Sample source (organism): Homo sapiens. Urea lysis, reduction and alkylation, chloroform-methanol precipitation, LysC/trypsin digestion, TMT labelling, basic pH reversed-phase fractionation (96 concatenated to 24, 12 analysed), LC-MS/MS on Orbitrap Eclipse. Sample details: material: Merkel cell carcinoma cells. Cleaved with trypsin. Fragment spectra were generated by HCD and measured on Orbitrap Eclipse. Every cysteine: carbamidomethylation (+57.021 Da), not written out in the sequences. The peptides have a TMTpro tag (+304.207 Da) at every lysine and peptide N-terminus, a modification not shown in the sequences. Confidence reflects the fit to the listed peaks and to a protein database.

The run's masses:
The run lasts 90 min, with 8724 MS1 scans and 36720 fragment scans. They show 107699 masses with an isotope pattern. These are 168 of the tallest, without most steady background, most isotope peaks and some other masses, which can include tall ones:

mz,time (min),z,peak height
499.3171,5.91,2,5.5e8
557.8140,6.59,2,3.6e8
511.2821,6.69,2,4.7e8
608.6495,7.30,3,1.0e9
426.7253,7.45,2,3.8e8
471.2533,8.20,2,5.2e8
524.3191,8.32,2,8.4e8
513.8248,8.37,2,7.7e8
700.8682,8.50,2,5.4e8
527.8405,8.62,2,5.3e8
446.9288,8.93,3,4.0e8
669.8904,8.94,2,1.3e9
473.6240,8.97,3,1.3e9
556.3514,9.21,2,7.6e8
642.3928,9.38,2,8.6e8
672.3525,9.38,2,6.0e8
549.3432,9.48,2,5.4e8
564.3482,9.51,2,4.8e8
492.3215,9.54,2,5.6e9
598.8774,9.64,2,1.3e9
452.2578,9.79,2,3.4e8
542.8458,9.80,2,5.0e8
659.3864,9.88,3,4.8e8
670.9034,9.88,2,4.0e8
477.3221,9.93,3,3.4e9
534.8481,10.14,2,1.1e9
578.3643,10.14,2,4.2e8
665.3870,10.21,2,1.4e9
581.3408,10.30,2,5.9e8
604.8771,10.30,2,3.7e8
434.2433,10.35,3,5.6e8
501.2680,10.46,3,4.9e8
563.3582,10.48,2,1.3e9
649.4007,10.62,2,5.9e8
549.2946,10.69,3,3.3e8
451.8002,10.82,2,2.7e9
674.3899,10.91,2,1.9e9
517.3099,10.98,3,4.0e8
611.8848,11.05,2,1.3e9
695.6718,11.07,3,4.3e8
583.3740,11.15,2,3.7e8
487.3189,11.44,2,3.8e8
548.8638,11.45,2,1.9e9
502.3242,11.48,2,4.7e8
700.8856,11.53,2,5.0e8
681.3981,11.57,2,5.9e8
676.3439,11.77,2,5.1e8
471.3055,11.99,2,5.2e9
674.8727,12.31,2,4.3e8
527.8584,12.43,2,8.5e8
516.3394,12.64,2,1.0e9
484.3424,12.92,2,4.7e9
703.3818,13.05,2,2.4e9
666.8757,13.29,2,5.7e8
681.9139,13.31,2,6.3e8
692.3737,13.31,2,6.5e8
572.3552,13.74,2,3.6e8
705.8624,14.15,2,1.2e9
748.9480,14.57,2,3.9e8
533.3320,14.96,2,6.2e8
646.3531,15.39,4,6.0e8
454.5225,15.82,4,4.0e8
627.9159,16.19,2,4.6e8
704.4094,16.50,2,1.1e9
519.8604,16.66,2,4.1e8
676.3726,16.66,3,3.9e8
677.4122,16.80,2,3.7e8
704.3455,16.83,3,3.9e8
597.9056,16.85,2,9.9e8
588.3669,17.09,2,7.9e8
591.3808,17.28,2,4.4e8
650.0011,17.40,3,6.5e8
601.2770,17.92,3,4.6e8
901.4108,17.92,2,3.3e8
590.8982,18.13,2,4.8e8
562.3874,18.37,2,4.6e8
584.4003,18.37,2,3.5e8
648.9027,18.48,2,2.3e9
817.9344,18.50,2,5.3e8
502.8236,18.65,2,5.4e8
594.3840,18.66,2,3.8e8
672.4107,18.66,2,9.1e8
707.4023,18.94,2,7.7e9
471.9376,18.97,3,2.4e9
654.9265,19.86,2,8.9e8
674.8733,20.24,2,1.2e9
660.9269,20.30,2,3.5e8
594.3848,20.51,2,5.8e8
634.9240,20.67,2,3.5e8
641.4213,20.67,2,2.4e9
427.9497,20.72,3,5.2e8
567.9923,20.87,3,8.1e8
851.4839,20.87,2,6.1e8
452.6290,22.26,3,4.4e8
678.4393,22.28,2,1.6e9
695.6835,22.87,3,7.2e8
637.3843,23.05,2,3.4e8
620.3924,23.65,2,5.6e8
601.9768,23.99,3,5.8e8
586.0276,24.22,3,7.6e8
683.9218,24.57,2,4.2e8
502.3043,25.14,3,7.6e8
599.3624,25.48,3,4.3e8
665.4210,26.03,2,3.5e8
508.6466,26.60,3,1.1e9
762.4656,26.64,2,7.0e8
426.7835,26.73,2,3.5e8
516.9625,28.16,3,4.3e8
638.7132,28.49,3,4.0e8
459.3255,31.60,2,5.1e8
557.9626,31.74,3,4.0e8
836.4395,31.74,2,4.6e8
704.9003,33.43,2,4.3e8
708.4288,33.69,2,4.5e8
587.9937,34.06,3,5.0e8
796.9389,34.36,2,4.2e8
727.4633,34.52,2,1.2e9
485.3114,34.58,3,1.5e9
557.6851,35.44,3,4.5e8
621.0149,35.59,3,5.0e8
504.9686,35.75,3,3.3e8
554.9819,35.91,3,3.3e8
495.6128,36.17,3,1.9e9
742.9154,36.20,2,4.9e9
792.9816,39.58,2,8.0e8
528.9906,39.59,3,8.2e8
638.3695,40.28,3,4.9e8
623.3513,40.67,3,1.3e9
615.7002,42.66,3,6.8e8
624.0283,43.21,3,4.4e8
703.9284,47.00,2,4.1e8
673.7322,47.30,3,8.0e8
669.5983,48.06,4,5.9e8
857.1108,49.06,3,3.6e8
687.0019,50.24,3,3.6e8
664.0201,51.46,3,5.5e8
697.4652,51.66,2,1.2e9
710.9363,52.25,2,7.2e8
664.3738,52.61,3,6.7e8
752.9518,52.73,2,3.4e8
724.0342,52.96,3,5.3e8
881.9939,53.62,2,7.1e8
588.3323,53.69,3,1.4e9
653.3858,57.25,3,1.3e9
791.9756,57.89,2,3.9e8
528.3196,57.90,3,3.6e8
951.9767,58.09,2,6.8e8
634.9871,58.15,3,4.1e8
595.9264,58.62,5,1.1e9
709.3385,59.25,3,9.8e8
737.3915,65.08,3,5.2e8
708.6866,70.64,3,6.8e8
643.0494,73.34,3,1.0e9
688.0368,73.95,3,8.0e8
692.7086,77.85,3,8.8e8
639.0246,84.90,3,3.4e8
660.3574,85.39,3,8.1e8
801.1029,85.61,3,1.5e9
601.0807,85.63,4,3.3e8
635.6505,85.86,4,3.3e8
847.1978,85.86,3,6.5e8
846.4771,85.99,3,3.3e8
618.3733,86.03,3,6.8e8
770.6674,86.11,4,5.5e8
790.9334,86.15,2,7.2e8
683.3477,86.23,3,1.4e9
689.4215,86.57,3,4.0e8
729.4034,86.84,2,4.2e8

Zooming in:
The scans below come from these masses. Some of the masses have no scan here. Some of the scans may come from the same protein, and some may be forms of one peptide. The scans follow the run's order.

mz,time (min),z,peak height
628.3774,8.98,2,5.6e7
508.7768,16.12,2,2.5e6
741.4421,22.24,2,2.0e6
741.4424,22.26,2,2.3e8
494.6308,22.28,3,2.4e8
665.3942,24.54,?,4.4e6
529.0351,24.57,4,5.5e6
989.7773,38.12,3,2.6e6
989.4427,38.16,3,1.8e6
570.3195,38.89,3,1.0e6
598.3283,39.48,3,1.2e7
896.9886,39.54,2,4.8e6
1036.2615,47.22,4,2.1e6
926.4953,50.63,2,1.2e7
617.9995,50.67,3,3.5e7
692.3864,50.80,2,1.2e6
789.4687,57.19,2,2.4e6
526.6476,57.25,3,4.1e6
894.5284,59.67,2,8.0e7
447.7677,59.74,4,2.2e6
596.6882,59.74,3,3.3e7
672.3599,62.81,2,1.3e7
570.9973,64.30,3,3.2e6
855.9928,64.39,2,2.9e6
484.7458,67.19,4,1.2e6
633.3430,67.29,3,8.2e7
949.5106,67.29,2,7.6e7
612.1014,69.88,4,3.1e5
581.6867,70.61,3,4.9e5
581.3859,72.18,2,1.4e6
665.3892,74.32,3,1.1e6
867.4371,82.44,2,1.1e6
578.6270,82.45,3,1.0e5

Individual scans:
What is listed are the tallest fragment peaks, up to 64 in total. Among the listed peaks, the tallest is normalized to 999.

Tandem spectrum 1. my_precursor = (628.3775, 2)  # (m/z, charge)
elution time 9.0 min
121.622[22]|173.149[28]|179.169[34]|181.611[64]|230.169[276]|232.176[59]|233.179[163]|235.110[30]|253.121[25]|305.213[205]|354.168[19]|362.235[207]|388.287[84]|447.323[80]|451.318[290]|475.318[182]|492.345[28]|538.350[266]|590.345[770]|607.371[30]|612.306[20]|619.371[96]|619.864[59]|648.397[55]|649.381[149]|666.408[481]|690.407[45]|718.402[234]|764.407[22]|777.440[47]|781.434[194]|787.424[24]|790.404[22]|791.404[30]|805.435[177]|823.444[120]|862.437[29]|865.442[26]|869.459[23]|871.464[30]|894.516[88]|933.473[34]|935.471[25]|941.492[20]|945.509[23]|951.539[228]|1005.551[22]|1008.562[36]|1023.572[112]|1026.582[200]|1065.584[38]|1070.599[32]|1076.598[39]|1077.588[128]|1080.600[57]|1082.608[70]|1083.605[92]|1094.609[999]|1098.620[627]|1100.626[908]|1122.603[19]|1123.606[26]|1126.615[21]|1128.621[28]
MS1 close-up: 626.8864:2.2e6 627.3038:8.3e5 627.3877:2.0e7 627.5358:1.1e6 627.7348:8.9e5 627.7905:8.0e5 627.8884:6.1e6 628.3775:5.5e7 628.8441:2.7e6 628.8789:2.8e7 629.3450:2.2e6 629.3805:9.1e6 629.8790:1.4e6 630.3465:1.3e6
Sequence: unassigned

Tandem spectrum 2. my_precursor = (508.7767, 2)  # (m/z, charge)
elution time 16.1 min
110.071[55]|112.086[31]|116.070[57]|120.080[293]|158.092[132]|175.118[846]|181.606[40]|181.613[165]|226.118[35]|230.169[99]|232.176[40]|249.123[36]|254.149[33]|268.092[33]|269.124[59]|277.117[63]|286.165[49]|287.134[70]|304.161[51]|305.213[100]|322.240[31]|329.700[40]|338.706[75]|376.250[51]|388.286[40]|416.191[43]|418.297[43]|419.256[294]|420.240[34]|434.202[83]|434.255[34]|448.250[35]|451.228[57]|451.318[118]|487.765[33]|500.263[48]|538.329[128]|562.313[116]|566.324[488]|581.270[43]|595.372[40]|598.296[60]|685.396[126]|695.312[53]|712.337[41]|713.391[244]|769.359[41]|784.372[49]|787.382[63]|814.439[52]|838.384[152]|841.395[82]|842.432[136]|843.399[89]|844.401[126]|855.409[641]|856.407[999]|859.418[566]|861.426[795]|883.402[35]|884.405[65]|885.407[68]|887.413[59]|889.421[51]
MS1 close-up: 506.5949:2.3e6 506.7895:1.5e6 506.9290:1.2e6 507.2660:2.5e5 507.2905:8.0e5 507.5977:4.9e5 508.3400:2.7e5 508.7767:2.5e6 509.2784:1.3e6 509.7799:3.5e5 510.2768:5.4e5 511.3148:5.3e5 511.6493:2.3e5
Sequence: no reliable match

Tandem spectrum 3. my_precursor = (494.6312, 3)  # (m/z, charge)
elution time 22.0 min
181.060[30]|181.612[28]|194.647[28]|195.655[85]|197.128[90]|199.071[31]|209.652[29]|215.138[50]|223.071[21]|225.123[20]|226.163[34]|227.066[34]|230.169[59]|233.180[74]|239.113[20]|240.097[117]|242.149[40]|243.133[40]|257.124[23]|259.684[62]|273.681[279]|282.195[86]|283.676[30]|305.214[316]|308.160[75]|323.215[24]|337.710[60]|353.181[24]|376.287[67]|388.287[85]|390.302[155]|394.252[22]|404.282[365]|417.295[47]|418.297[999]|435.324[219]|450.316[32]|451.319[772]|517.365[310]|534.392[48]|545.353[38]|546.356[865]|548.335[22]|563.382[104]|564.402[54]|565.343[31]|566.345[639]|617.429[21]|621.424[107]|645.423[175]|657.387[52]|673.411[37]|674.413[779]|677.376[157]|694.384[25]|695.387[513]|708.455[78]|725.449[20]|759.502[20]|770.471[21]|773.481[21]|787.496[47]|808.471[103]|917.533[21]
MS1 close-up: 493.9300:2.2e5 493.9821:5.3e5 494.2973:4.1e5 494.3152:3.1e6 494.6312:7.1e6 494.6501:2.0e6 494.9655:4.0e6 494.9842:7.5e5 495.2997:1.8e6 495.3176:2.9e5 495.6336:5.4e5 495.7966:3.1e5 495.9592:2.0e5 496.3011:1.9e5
Sequence: LQQLEDK - secure
From: Alpha-1-antiproteinase (SERPINA1, P34955, Bos taurus), a common contaminant
Peak labels: b1 at 418.297, b2 at 546.356, b3 at 674.413, y1 at 451.319, y2 at 566.345, y3 at 695.387, whole tag at 305.214, y3-H2O at 677.376, a1 at 390.302, y4 at 808.471, b3-NH3 at 657.387, int(LE-CO) at 215.138, b4 at 787.496, int(LE) at 243.133, int(QL) at 242.149, y1 2+ at 226.163, y2 2+ at 283.676, int(QQ) at 257.124, y2-H2O at 548.335, b4-NH3 at 770.471, int(LE-H2O) at 225.123, a4 at 759.502

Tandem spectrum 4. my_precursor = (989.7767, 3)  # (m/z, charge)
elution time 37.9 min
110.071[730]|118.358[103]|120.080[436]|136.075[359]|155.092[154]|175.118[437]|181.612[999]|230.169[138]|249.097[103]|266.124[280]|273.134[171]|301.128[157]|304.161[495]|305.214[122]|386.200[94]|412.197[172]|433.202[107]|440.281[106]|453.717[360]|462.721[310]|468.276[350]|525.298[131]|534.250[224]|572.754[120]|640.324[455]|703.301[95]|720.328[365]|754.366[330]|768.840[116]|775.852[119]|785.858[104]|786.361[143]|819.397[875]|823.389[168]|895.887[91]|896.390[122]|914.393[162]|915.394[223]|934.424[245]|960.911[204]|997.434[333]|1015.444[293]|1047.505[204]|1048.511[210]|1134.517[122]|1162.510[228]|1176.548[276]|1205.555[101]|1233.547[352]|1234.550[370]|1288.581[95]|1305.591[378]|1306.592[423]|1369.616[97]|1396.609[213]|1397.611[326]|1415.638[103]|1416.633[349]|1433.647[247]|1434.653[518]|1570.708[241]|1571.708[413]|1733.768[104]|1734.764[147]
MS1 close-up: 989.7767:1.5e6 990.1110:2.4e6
Sequence: YGDNCTFAYHQEEIDVWTEER selected as M+1 - secure
From: Zinc finger CCCH domain-containing protein 7B (ZC3H7B, Q9UGR2)
Peak labels: y6 at 819.397, immonium H at 110.071, y11 M+1 at 1434.653, y2 at 304.161, b3 at 640.324, y1 at 175.118, immonium F at 120.080, y10 M+1 at 1306.592, y12 M+1 at 1571.708, y10 at 1305.591, b8 M+1 at 1234.550, y5 at 720.328, immonium Y at 136.075, b8 at 1233.547, b1 at 468.276, y11-NH3 at 1416.633, b6-H2O at 997.434, b4 at 754.366, b9 M+1 at 1397.611, b6 at 1015.444, int(HQ) at 266.124, y9 at 1176.548, y11 at 1433.647, y7 at 934.424, y12 at 1570.708, b7 at 1162.510, y4 at 534.250, b5 M+1 at 915.394, b9 at 1396.609, y8 M+1 at 1048.511, y8 at 1047.505, int(YH-CO) at 273.134, b5 at 914.393, int(YH) at 301.128, y13 M+1 at 1734.764, y12 2+ M+1 at 786.361, b2 at 525.298, b5-H2O at 896.390, a7 at 1134.517, whole tag at 305.214, y3 at 433.202, a1 at 440.281, y12 2+ at 785.858, y13 at 1733.768, y11-H2O at 1415.638, a8 at 1205.555, y5-NH3 at 703.301, b12 2+ at 895.887

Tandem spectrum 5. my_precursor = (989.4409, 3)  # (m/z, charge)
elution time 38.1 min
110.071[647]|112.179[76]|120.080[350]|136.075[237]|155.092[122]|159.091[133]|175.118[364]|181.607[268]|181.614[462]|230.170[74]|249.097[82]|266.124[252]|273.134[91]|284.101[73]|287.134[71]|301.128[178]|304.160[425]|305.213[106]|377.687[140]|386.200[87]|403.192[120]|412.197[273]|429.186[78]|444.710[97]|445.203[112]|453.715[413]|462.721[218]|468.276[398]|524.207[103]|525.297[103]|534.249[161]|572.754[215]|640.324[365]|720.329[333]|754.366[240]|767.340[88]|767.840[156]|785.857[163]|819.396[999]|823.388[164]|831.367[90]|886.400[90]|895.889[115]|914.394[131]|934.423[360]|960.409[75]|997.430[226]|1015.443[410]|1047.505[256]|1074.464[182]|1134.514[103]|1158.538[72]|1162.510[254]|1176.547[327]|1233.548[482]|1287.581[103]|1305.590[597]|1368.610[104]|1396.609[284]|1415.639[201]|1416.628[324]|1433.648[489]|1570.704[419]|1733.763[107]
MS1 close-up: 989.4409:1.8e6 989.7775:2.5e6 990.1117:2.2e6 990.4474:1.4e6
Sequence: YGDNCTFAYHQEEIDVWTEER - secure
From: Zinc finger CCCH domain-containing protein 7B (ZC3H7B, Q9UGR2)
Peak labels: y6 at 819.396, immonium H at 110.071, y10 at 1305.590, y11 at 1433.648, b8 at 1233.548, y2 at 304.160, y12 at 1570.704, b6 at 1015.443, b1 at 468.276, b3 at 640.324, y1 at 175.118, y7 at 934.423, immonium F at 120.080, y5 at 720.329, y9 at 1176.547, y11-NH3 at 1416.628, b9 at 1396.609, y8 at 1047.505, b7 at 1162.510, int(HQ) at 266.124, b4 at 754.366, immonium Y at 136.075, b6-H2O at 997.430, y11-H2O at 1415.639, b15 2+ at 1074.464, int(YH) at 301.128, y12 2+ at 785.857, y4 at 534.249, b10 2+ M+1 at 767.840, immonium W at 159.091, b5 at 914.394, b12 2+ at 895.889, y13 at 1733.763, whole tag at 305.213, a9 at 1368.610, a7 at 1134.514, b2 at 525.297, int(HQEE) at 524.207, y10-H2O at 1287.581, int(YH-CO) at 273.134, a5 at 886.400, b11 2+ at 831.367, b10 2+ at 767.340, int(YHQ) at 429.186, b13 2+ at 960.409, y9-H2O at 1158.538, y2-NH3 at 287.134

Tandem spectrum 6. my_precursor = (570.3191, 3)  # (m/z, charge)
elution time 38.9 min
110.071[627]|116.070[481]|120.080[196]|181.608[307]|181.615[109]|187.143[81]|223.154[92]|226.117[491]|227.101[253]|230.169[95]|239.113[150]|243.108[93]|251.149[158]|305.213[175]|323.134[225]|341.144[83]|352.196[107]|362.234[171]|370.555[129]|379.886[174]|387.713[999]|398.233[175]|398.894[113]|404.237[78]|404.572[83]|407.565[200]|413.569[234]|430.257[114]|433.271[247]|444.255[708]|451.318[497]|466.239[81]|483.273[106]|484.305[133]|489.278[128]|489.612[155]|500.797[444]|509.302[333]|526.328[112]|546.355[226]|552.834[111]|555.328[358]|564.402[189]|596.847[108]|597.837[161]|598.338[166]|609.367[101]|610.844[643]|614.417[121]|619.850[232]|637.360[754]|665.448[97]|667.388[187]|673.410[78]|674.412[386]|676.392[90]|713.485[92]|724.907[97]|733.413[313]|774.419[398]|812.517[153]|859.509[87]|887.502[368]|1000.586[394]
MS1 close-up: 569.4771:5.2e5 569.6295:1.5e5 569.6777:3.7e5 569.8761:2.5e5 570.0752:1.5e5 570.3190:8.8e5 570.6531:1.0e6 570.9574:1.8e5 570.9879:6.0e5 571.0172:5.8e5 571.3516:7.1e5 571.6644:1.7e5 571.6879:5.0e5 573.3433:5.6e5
Sequence: GFQHLLHTLNQP - secure
From: Alpha-1-antiproteinase (SERPINA1, P34955, Bos taurus), a common contaminant
Peak labels: b4 2+ at 387.713, b3 at 637.360, b5 2+ at 444.255, b8-H2O 2+ at 610.844, immonium H at 110.071, y2-H2O at 226.117, y1 at 116.070, b6 2+ at 500.797, b4 at 774.419, b6 at 1000.586, b5 at 887.502, b2 at 509.302, b10 2+ at 733.413, y2-NH3 at 227.101, b8 2+ at 619.850, immonium F at 120.080, b9-H2O 2+ at 667.388, whole tag at 305.213, b1 at 362.234, int(HL) at 251.149, int(HT) at 239.113, int(LHT) at 352.196, a3 at 609.367, int(NQ) at 243.108, int(HL-CO) at 223.154, b9 2+ at 676.392, a5 at 859.509, y3-NH3 at 341.144, int(HTLN) at 466.239

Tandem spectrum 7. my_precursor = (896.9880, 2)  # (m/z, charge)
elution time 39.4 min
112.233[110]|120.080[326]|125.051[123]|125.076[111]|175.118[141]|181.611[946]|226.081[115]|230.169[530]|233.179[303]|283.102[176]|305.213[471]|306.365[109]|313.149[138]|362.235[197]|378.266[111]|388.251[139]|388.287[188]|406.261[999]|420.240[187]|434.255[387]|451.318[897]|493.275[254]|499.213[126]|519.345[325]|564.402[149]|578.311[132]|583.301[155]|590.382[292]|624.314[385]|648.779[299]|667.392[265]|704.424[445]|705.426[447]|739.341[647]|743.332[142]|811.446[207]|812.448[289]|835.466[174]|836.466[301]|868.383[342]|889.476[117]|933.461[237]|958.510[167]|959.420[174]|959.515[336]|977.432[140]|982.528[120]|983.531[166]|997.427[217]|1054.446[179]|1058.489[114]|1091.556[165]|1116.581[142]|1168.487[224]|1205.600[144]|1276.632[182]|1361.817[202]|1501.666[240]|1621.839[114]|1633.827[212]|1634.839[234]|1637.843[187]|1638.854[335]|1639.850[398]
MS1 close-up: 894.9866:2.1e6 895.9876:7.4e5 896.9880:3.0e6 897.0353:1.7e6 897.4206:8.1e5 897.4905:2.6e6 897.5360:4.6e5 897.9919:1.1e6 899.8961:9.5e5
Sequence: TIANMFGSSEK - secure
From: Lymphoid-specific helicase (HELLS, Q9NRZ9)
Peak labels: b1 at 406.261, y1 at 451.318, whole tag at 305.213, b4 at 704.424, immonium F at 120.080, b2 at 519.345, b3 at 590.382, y3 at 667.392, y5 at 811.446, b5 at 835.466, y6 at 958.510, b6 at 982.528, a1 at 378.266

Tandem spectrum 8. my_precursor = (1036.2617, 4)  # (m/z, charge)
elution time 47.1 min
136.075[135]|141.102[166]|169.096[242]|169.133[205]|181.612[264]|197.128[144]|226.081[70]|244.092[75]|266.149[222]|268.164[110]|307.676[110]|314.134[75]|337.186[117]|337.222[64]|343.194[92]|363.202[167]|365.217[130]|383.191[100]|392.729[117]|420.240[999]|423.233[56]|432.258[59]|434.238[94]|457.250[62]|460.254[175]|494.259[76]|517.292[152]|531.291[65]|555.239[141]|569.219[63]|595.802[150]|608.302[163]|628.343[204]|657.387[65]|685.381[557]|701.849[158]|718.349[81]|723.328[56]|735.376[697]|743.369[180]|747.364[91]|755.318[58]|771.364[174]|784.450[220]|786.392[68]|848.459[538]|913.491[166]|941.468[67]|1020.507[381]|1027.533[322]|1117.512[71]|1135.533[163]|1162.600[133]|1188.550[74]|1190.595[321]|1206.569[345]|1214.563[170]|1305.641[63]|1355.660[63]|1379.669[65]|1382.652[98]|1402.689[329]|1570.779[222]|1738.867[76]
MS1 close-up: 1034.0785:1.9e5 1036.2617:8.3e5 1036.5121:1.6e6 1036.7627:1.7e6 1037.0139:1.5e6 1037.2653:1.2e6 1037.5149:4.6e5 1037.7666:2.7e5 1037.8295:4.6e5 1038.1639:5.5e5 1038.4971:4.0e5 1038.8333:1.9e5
Sequence: DPPAVENYPPPPAPAPTDGSEPAPAPVADGDIPSQFTR - probable
From: Protein Smaug homolog 2 (SAMD4B, Q5PRF9)
Peak labels: b1 at 420.240, y6 at 735.376, b4 at 685.381, y7 at 848.459, y9 at 1020.507, y11 at 1206.569, y13 at 1402.689, b7 at 1027.533, b8 at 1190.595, int(PA) at 169.096, y15 at 1570.779, int(PPA) at 266.149, b5 at 784.450, int(PV-CO) at 169.133, int(PPPPA) at 460.254, int(PPPA) at 363.202, int(PA-CO) at 141.102, b6 at 913.491, int(PPAVEN) at 608.302, y10 at 1135.533, y13 2+ at 701.849, b2 at 517.292, int(PV) at 197.128, int(PVADGD) at 555.239, immonium Y at 136.075, a8 at 1162.600, int(PPAV) at 365.217, int(PAPA) at 337.186, int(PAV) at 268.164, int(PVAD) at 383.191, int(PPAPA) at 434.238, y6-NH3 at 718.349, int(PPAVE) at 494.259, y17 at 1738.867, int(EN) at 244.092, int(PTD) at 314.134, y11-H2O at 1188.550, y10-H2O at 1117.512, int(EN-H2O) at 226.081, int(PPPAPA) at 531.291, y28 2+ at 1379.669, a4 at 657.387, y12 at 1305.641, y3 at 423.233

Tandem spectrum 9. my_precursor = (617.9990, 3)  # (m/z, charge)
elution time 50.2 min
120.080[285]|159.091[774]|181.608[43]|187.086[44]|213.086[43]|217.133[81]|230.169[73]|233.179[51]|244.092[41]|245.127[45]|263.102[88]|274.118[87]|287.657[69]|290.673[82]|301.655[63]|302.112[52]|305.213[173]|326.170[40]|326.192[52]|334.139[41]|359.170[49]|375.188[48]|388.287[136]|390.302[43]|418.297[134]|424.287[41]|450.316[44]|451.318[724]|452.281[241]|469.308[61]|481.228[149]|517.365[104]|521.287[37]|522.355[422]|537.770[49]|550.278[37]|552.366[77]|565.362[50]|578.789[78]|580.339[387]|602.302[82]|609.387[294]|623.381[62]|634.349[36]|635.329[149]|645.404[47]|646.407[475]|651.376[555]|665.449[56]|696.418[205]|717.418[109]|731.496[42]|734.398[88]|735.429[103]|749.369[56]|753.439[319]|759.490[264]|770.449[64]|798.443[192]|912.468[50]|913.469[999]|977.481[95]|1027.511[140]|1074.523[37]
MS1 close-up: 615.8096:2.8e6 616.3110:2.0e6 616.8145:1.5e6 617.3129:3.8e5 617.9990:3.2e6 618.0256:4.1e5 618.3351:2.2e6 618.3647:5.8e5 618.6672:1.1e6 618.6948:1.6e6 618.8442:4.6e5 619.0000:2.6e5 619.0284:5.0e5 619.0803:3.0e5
Sequence: FQAFDWGSSAK - secure
From: Lysosomal acid lipase/cholesteryl ester hydrolase (LIPA, P38571)
Peak labels: b5 at 913.469, immonium W at 159.091, y1 at 451.318, b3 at 651.376, y2 at 522.355, b2 at 580.339, y5 at 753.439, y3 at 609.387, immonium F at 120.080, b1 at 452.281, y4 at 696.418, b4 at 798.443, whole tag at 305.213, y5-H2O at 735.429, int(FD) at 263.102, int(DW-CO) at 274.118, a4 at 770.449, a3 at 623.381, int(DW) at 302.112, a1 at 424.287, int(AFD) at 334.139, b3-NH3 at 634.349

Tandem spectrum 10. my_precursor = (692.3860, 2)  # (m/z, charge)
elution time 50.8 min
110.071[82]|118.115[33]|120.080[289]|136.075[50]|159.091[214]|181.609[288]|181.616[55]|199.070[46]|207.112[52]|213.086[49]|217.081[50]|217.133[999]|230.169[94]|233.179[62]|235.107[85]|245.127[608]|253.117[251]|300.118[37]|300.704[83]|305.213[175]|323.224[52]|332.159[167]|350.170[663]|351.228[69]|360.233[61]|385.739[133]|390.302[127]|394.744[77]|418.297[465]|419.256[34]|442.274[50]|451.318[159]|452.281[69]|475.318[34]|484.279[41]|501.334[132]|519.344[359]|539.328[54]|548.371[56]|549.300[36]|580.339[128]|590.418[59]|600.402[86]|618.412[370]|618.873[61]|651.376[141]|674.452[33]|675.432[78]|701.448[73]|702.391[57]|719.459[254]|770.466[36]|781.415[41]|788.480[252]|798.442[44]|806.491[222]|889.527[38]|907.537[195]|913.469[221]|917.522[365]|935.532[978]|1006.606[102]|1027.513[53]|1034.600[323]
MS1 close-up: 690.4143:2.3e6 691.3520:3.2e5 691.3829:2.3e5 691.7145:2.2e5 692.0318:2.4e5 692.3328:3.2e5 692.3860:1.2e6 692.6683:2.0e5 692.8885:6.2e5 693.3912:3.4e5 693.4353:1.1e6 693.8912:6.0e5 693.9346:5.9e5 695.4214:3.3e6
Sequence: ITVTSEVPFS - secure
From: Large ribosomal subunit protein eL22 (RPL22, P35268)
Peak labels: int(PF-CO) at 217.133, b6 at 935.532, y3 at 350.170, int(PF) at 245.127, b1 at 418.297, b3 at 618.412, b6-H2O at 917.522, b2 at 519.344, b7 at 1034.600, immonium F at 120.080, b4 at 719.459, b5-H2O at 788.480, y2 at 253.117, b5 at 806.491, a6 at 907.537, whole tag at 305.213, y3-H2O at 332.159, b2-H2O at 501.334, a1 at 390.302, a7 at 1006.606, b3-H2O at 600.402, y2-H2O at 235.107, b4-H2O at 701.448, a3 at 590.418, int(SE) at 217.081, int(SE-H2O) at 199.070

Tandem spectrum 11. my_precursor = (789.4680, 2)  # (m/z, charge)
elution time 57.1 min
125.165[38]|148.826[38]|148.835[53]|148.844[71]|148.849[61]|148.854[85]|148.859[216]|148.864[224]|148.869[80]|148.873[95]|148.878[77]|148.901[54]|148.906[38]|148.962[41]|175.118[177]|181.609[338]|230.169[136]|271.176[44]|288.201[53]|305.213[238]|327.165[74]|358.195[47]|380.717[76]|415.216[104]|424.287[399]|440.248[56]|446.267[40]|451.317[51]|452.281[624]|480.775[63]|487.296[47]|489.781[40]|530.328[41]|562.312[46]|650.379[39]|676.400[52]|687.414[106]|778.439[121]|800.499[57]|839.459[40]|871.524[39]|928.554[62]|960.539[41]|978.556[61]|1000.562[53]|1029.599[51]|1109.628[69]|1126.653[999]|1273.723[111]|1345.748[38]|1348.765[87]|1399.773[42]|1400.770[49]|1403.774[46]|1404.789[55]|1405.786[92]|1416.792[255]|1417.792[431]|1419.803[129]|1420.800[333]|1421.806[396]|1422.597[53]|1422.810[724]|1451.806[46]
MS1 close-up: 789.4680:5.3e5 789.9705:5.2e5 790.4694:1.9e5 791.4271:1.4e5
Sequence: FPTQISLAQLR - secure
From: Transcription intermediary factor 1-alpha (TRIM24, O15164)
Peak labels: y10 at 1126.653, b1 at 452.281, a1 at 424.287, whole tag at 305.213, y1 at 175.118, b4 at 778.439, y6 at 687.414, int(PTQ) at 327.165, y10-NH3 at 1109.628, y8 at 928.554, b6 at 978.556, y7 at 800.499, int(PTQI) at 440.248, y2 at 288.201, y9 at 1029.599, y4 at 487.296, y2-NH3 at 271.176, b6-H2O at 960.539, b3 at 650.379

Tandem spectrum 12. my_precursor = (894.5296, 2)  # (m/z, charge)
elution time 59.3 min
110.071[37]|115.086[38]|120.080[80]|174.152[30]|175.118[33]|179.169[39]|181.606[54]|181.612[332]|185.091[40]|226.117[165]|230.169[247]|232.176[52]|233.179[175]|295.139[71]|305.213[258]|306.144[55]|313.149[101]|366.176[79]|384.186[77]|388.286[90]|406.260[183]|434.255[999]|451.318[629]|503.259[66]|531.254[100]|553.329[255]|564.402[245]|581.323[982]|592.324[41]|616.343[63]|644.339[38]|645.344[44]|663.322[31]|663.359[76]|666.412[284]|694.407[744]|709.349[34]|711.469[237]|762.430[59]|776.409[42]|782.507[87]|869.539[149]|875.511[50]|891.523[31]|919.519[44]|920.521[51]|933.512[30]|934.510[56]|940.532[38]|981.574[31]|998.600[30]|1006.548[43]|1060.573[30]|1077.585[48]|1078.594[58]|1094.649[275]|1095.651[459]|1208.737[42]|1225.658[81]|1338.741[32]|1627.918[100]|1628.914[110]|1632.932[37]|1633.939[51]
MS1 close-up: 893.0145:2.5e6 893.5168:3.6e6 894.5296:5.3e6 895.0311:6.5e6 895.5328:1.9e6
Sequence: EFLPQSAFLK - secure
From: Lysosomal acid lipase/cholesteryl ester hydrolase (LIPA, P38571)
Peak labels: b1 at 434.255, b2 at 581.323, b3 at 694.407, y1 at 451.318, a3 at 666.412, y7 at 1094.649, whole tag at 305.213, a2 at 553.329, y2 at 564.402, y3 at 711.469, a1 at 406.260, int(PQ) at 226.117, y5 at 869.539, int(PQS) at 313.149, int(PQSAF) at 531.254, y4 at 782.507, immonium F at 120.080, int(PQSA) at 384.186, int(PQS-H2O) at 295.139, b7 M+1 at 1078.594, int(SAF) at 306.144, b5 M+1 at 920.521, b7 at 1077.585, b5 at 919.519, b6 at 1006.548, int(PQSAFL) at 644.339, a5 at 891.523

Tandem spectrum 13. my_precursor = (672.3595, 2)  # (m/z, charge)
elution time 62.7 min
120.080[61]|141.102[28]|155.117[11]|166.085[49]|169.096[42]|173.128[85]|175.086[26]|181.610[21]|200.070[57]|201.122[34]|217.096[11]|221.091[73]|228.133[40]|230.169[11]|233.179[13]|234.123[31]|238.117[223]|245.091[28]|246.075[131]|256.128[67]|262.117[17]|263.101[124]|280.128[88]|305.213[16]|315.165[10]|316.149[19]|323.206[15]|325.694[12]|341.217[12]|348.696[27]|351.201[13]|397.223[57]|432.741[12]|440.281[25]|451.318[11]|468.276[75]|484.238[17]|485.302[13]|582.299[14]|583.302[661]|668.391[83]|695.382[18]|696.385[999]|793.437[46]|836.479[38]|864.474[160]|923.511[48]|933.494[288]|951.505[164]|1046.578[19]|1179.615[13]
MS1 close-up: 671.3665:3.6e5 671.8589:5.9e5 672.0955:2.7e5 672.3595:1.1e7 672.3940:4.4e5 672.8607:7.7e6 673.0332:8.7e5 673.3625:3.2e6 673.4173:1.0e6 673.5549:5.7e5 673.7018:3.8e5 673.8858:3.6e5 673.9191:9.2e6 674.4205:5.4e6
Sequence: YDLPASINF - secure
From: Lysosomal acid lipase/cholesteryl ester hydrolase (LIPA, P38571)
Peak labels: b3 at 696.385, b2 at 583.302, b6-H2O at 933.494, int(PAS-H2O) at 238.117, b6 at 951.505, b5 at 864.474, y2-NH3 at 263.101, y2 at 280.128, int(SI-CO) at 173.128, a3 at 668.391, b1 at 468.276, int(PAS) at 256.128, immonium F at 120.080, y1 at 166.085, a6 at 923.511, b4 at 793.437, int(PA) at 169.096, int(IN) at 228.133, a5 at 836.479, int(SI) at 201.122, int(PA-CO) at 141.102, a1 at 440.281, b7-H2O at 1046.578, y2-H2O at 262.117, whole tag at 305.213, int(SIN) at 315.165

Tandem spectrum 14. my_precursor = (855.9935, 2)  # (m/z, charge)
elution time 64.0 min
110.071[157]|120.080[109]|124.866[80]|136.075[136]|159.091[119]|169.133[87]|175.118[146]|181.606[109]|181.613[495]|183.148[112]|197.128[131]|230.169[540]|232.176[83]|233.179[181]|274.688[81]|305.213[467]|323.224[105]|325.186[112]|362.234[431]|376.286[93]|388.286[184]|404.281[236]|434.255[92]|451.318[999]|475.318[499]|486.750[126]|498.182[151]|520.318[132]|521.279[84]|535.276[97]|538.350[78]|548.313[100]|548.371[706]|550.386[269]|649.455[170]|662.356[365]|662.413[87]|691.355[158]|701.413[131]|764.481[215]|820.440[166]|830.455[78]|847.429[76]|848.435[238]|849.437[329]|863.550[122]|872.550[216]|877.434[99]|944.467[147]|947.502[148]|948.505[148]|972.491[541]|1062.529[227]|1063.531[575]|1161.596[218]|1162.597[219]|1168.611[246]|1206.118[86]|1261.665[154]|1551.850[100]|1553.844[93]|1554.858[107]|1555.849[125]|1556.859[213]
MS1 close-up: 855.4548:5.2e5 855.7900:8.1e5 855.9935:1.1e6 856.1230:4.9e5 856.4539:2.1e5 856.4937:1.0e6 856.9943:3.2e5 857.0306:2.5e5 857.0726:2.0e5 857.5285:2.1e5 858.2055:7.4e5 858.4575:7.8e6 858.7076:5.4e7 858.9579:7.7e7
Sequence: GWNWVDVVK - secure
From: RWD domain-containing protein 4 (RWDD4, Q6NW29)
Peak labels: y1 at 451.318, whole tag at 305.213, b1 at 362.234, b3 at 662.356, y2 at 550.386, b4 at 848.435, b6 at 1062.529, b7 M+1 at 1162.597, b7 at 1161.596, y4 at 764.481, y3 at 649.455, a4 at 820.440, b5 M+1 at 948.505, b5 at 947.502, a2 at 520.318, y5 at 863.550, immonium W at 159.091, b2 at 548.313

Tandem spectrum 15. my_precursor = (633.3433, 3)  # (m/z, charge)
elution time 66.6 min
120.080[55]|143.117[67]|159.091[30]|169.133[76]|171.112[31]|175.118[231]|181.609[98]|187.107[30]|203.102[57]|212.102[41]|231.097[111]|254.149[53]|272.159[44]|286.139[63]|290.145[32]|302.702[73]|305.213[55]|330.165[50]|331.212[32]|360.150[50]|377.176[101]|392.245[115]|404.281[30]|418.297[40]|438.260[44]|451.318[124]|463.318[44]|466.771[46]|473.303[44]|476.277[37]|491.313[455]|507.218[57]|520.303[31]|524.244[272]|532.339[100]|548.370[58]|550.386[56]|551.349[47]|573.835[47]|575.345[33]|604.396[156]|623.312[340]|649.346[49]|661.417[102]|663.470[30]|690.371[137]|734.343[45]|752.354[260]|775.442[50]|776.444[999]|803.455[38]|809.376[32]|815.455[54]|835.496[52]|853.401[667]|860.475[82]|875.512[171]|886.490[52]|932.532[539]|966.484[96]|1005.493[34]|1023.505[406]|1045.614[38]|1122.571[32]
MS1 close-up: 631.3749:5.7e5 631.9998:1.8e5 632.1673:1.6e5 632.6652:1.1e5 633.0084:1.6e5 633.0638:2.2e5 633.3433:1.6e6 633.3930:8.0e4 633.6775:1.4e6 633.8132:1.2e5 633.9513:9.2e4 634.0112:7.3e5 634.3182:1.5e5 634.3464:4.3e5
Sequence: SVLGDVGITEVFSDR - secure
From: Alpha-1-antiproteinase (SERPINA1, P34955, Bos taurus), a common contaminant
Peak labels: b5 at 776.444, y7 at 853.401, b7 at 932.532, b2 at 491.313, y9 at 1023.505, y5 at 623.312, y4 at 524.244, y6 at 752.354, y1 at 175.118, b6 at 875.512, b3 at 604.396, b1 at 392.245, int(TE) at 231.097, b4 at 661.417, y3 at 377.176, y8 at 966.484, int(LG-CO) at 143.117, int(LGD) at 286.139, int(TE-CO) at 203.102, y4-NH3 at 507.218, whole tag at 305.213, immonium F at 120.080, int(GIT-H2O) at 254.149, y3-NH3 at 360.150, int(TEV) at 330.165, y6-H2O at 734.343, a2 at 463.318, int(GIT) at 272.159, b2-H2O at 473.303, b8 at 1045.614, y9-H2O at 1005.493, y10 at 1122.571, y2 at 290.145, int(LG) at 171.112

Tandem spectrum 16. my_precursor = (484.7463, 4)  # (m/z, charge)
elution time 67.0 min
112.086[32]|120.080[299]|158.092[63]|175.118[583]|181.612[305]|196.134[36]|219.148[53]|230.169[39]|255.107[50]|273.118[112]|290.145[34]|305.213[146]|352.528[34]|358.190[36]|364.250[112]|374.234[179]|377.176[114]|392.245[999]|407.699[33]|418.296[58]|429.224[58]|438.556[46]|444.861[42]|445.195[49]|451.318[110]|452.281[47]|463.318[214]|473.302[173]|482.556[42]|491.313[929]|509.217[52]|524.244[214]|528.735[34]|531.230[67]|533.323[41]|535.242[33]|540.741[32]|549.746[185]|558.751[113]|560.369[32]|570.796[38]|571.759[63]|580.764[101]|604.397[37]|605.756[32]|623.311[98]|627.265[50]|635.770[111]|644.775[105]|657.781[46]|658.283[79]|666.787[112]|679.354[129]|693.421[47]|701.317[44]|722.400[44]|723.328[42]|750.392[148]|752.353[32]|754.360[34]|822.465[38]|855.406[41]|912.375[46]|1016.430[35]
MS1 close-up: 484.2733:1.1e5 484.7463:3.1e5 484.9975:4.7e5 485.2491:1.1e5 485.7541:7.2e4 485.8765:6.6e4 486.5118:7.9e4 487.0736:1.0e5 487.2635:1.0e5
Relative to scan 15, the neutral mass is about 37.95 Da heavier. The peaks in common include scan 15's b1, b2, b3, y1, y2, y3, y4 and y5.
Sequence: SVLGDVGITEVFSDR + a calcium ion in place of two protons (+37.947 Da) (site open) - probable
From: Alpha-1-antiproteinase (SERPINA1, P34955, Bos taurus), a common contaminant
Peak labels: b1 at 392.245, b2 at 491.313, y1 at 175.118, immonium F at 120.080, y4 at 524.244, a2 at 463.318, b2-H2O at 473.302, whole tag at 305.213, y3 at 377.176, y12 2+ at 666.787, y2-NH3 at 273.118, a1 at 364.250, y10 2+ at 580.764, y5 at 623.311, y9 2+ at 531.230, y10-H2O 2+ at 571.759, y1-NH3 at 158.092, y12-H2O 2+ at 657.781, y13 2+ at 723.328, b3 at 604.397, y2 at 290.145, immonium R-NH3 at 112.086

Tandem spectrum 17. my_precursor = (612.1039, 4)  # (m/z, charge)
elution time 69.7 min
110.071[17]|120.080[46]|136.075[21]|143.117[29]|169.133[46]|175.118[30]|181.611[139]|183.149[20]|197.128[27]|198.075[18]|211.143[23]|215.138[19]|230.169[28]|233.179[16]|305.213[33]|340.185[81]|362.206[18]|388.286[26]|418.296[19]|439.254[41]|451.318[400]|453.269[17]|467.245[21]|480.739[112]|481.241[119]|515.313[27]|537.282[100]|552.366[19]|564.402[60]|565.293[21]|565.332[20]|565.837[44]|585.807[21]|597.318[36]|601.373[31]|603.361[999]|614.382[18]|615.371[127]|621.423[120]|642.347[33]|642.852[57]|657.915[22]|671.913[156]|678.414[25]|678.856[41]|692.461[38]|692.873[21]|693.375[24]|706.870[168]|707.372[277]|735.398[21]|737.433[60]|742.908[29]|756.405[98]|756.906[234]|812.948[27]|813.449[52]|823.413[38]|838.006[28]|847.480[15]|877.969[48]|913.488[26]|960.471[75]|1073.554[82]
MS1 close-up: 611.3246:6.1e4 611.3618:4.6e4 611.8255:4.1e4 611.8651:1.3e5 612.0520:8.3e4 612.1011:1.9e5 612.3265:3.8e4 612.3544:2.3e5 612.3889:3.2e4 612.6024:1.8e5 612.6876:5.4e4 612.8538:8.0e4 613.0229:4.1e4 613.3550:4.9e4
Sequence: EYPEHLPLEVLEAGIK - secure
From: DIS3-like exonuclease 1 (DIS3L, Q8TF46)
Peak labels: y1 at 451.318, b9 2+ M+1 at 707.372, b9 2+ at 706.870, y3 at 621.423, b5 2+ M+1 at 481.241, b5 2+ at 480.739, b6 2+ at 537.282, b10 2+ at 756.405, b6 at 1073.554, int(PLE) at 340.185, b5 at 960.471, y2 at 564.402, b11 2+ M+1 at 813.449, int(PLEV) at 439.254, y4 at 692.461, b4 at 823.413, b2 at 597.318, whole tag at 305.213, b8 2+ at 642.347, b11 2+ at 812.948, immonium Y at 136.075, b7 2+ at 585.807, immonium H at 110.071, int(LPLE) at 453.269

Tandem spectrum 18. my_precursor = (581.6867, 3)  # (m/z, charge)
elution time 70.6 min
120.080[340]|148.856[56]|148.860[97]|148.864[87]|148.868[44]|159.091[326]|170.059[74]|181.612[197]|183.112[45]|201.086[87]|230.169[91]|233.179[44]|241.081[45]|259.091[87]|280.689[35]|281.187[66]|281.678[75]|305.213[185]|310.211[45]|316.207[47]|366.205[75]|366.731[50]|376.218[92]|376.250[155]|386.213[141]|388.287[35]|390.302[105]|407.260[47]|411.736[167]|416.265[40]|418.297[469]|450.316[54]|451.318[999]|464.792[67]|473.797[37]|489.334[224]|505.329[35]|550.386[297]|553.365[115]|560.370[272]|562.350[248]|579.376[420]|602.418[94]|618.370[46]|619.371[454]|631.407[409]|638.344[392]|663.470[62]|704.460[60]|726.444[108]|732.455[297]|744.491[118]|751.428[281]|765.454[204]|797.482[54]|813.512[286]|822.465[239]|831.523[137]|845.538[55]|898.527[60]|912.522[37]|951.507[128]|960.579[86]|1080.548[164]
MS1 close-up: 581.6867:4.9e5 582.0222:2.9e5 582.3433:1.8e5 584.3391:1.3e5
Sequence: AIAALSFWQK - secure
From: TraB domain-containing protein (TRABD, Q9H4I3)
Peak labels: y1 at 451.318, y2 at 579.376, b4 at 631.407, immonium F at 120.080, immonium W at 159.091, b6-H2O at 813.512, b3 at 560.370, y2-NH3 at 562.350, b2 at 489.334, y3 at 765.454, whole tag at 305.213, b1 at 376.250, b6 at 831.523, b5 at 744.491, b7-H2O at 960.579, y2-NH3 2+ at 281.678, y4 at 912.522

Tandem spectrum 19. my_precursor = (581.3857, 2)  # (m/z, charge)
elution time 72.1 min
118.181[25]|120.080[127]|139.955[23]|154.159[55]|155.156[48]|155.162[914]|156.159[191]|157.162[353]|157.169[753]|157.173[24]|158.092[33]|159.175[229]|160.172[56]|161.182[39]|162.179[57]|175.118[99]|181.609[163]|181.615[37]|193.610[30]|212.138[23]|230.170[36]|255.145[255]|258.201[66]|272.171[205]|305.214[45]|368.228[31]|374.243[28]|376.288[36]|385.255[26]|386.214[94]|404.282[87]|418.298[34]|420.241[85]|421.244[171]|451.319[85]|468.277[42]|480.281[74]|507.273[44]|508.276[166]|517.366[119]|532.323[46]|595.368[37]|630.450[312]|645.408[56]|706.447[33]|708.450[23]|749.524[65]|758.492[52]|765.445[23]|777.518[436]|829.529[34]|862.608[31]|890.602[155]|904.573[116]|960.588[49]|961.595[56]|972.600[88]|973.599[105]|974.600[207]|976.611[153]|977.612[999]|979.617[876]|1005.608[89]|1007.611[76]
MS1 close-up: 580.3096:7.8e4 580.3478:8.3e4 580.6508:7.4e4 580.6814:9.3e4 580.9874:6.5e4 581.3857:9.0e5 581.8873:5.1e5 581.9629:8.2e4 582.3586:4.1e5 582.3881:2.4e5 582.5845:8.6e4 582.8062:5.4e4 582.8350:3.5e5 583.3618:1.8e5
Sequence: VLLFIPR - uncertain; or VILFLPR - uncertain
From: DIS3-like exonuclease 1 (DIS3L, Q8TF46) (or a close relative)
Peak labels for the leading candidate: b4 at 777.518, b3 at 630.450, y2-NH3 at 255.145, y2 at 272.171, b5 at 890.602, immonium F at 120.080, b2 at 517.366, y1 at 175.118, b1 at 404.282, a4 at 749.524, y5 at 645.408, y6 at 758.492, y4 at 532.323, whole tag at 305.214, a1 at 376.288, y1-NH3 at 158.092, y3-NH3 at 368.228, a5 at 862.608, int(LLF) at 374.243, y3 at 385.255

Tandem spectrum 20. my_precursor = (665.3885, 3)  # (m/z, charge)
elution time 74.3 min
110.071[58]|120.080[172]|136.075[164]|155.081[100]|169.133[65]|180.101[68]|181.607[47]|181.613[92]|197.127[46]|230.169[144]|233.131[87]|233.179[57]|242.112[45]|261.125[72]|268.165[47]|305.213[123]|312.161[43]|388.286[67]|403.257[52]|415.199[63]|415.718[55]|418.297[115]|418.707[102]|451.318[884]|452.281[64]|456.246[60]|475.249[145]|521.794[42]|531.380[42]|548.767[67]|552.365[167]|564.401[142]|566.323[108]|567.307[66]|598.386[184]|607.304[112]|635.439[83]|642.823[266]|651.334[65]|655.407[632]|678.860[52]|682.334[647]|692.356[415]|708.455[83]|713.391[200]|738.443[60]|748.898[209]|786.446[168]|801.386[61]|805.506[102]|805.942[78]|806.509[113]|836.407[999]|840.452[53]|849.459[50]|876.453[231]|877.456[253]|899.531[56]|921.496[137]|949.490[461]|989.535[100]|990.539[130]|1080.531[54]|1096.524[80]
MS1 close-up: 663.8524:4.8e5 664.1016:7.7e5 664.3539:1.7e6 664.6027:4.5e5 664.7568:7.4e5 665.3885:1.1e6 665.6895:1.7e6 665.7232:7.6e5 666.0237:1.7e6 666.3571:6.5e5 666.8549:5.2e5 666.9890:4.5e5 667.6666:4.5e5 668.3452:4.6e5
Sequence: NFFYIISPGVTK - secure
From: Polypeptide N-acetylgalactosaminyltransferase 1 (GALNT1, Q10472)
Peak labels: y1 at 451.318, b4 M+1 at 877.456, b4 at 876.453, b3 at 713.391, immonium F at 120.080, y2 at 552.365, immonium Y at 136.075, whole tag at 305.213, b2 at 566.323, y5 at 805.506, b5 at 989.535, y4 at 708.455, y5 2+ at 403.257, int(SPG) at 242.112

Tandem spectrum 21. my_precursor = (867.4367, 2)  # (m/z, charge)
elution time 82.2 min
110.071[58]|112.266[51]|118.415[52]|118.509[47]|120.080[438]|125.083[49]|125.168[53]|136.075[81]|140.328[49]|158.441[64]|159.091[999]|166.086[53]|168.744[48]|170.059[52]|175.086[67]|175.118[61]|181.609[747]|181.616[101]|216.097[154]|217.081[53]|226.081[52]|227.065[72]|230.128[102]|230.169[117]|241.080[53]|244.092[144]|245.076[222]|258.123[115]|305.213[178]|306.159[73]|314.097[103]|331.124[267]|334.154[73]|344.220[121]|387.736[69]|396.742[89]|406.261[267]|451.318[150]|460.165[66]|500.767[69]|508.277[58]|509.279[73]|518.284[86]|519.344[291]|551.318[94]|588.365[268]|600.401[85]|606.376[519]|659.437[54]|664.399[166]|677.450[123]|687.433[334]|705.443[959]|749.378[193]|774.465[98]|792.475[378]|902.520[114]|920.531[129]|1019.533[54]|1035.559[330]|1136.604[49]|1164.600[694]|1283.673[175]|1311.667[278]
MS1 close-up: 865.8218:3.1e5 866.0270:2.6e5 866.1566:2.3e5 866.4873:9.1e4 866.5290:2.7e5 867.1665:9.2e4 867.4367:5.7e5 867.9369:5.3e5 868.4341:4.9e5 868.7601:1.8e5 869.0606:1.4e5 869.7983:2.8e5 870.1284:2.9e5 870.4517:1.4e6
Sequence: TLSVSQDEFWAF - secure
From: Lysosomal acid lipase/cholesteryl ester hydrolase (LIPA, P38571)
Peak labels: immonium W at 159.091, b4 at 705.443, b8 at 1164.600, b3 at 606.376, immonium F at 120.080, b5 at 792.475, b4-H2O at 687.433, b7 at 1035.559, b2 at 519.344, b9 at 1311.667, b3-H2O at 588.365, int(SQD) at 331.124, b1 at 406.261, int(DE) at 245.076, whole tag at 305.213, a9 at 1283.673, int(SQ) at 216.097, int(QD) at 244.092, b6 at 920.531, a4 at 677.450, int(WA) at 258.123, b6-H2O at 902.520, int(WA-CO) at 230.128, b5-H2O at 774.465, int(FW) at 334.154, int(FW-CO) at 306.159, int(DE-H2O) at 227.065, int(SQDE) at 460.165, y1 at 166.086, int(DE-CO) at 217.081, a8 at 1136.604

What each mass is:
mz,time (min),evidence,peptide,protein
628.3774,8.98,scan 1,no label,-
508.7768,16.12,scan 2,no label,-
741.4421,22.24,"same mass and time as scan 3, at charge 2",LQQLEDK,"SERPINA1 of Bos taurus, a contaminant"
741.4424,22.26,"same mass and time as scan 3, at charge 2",LQQLEDK,"SERPINA1 of Bos taurus, a contaminant"
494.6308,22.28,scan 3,LQQLEDK,"SERPINA1 of Bos taurus, a contaminant"
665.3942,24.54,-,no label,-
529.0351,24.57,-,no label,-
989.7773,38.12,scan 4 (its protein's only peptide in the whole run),YGDNCTFAYHQEEIDVWTEER selected as M+1,ZC3H7B (rests on one peptide)
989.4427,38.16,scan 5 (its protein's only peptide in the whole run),YGDNCTFAYHQEEIDVWTEER,ZC3H7B (rests on one peptide)
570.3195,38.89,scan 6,GFQHLLHTLNQP,"SERPINA1 of Bos taurus, a contaminant"
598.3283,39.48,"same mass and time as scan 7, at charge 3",TIANMFGSSEK,HELLS
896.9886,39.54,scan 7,TIANMFGSSEK,HELLS
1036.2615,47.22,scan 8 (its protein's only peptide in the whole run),DPPAVENYPPPPAPAPTDGSEPAPAPVADGDIPSQFTR,SAMD4B (rests on one peptide)
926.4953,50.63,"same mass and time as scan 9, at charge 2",FQAFDWGSSAK,LIPA
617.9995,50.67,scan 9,FQAFDWGSSAK,LIPA
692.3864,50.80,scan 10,ITVTSEVPFS,RPL22
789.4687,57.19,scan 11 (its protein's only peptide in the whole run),FPTQISLAQLR,TRIM24 (rests on one peptide)
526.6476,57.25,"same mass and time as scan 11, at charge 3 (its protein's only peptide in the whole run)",FPTQISLAQLR,TRIM24 (rests on one peptide)
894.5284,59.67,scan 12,EFLPQSAFLK,LIPA
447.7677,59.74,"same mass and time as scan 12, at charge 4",EFLPQSAFLK,LIPA
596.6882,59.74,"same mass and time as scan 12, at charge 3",EFLPQSAFLK,LIPA
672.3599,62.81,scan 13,YDLPASINF,LIPA
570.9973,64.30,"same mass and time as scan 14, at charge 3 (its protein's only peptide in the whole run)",GWNWVDVVK,RWDD4 (rests on one peptide)
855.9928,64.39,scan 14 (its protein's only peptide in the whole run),GWNWVDVVK,RWDD4 (rests on one peptide)
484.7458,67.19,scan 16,SVLGDVGITEVFSDR with a calcium ion in place of two protons (+37.947 Da) (unlocalised),"SERPINA1 of Bos taurus, a contaminant"
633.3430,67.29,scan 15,SVLGDVGITEVFSDR,"SERPINA1 of Bos taurus, a contaminant"
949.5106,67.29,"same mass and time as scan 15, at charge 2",SVLGDVGITEVFSDR,"SERPINA1 of Bos taurus, a contaminant"
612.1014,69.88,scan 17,EYPEHLPLEVLEAGIK,DIS3L
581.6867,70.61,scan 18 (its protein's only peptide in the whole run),AIAALSFWQK,TRABD (rests on one peptide)
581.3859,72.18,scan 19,VLLFIPR (I or L uncertain),DIS3L (or a close relative)
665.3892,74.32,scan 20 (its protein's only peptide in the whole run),NFFYIISPGVTK,GALNT1 (rests on one peptide)
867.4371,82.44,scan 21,TLSVSQDEFWAF,LIPA
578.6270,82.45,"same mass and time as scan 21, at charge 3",TLSVSQDEFWAF,LIPA

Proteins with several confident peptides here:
- Scans 3, 6, 15 and 16: 3 peptides of Alpha-1-antiproteinase (SERPINA1, P34955, Bos taurus), a common contaminant. These scans cover residues 117-128, 282-288 and 323-337 of its 416 residues.
- Scans 9, 12, 13 and 21: 4 peptides of Lysosomal acid lipase/cholesteryl ester hydrolase (LIPA, P38571). These scans cover residues 131-142, 150-158, 232-241 and 305-315 of its 399 residues.
- Scans 17 and 19: 2 peptides of DIS3-like exonuclease 1 (DIS3L, Q8TF46). These scans cover residues 224-239 and 888-894 of its 1054 residues. 1 of the peptides could also come from a close relative.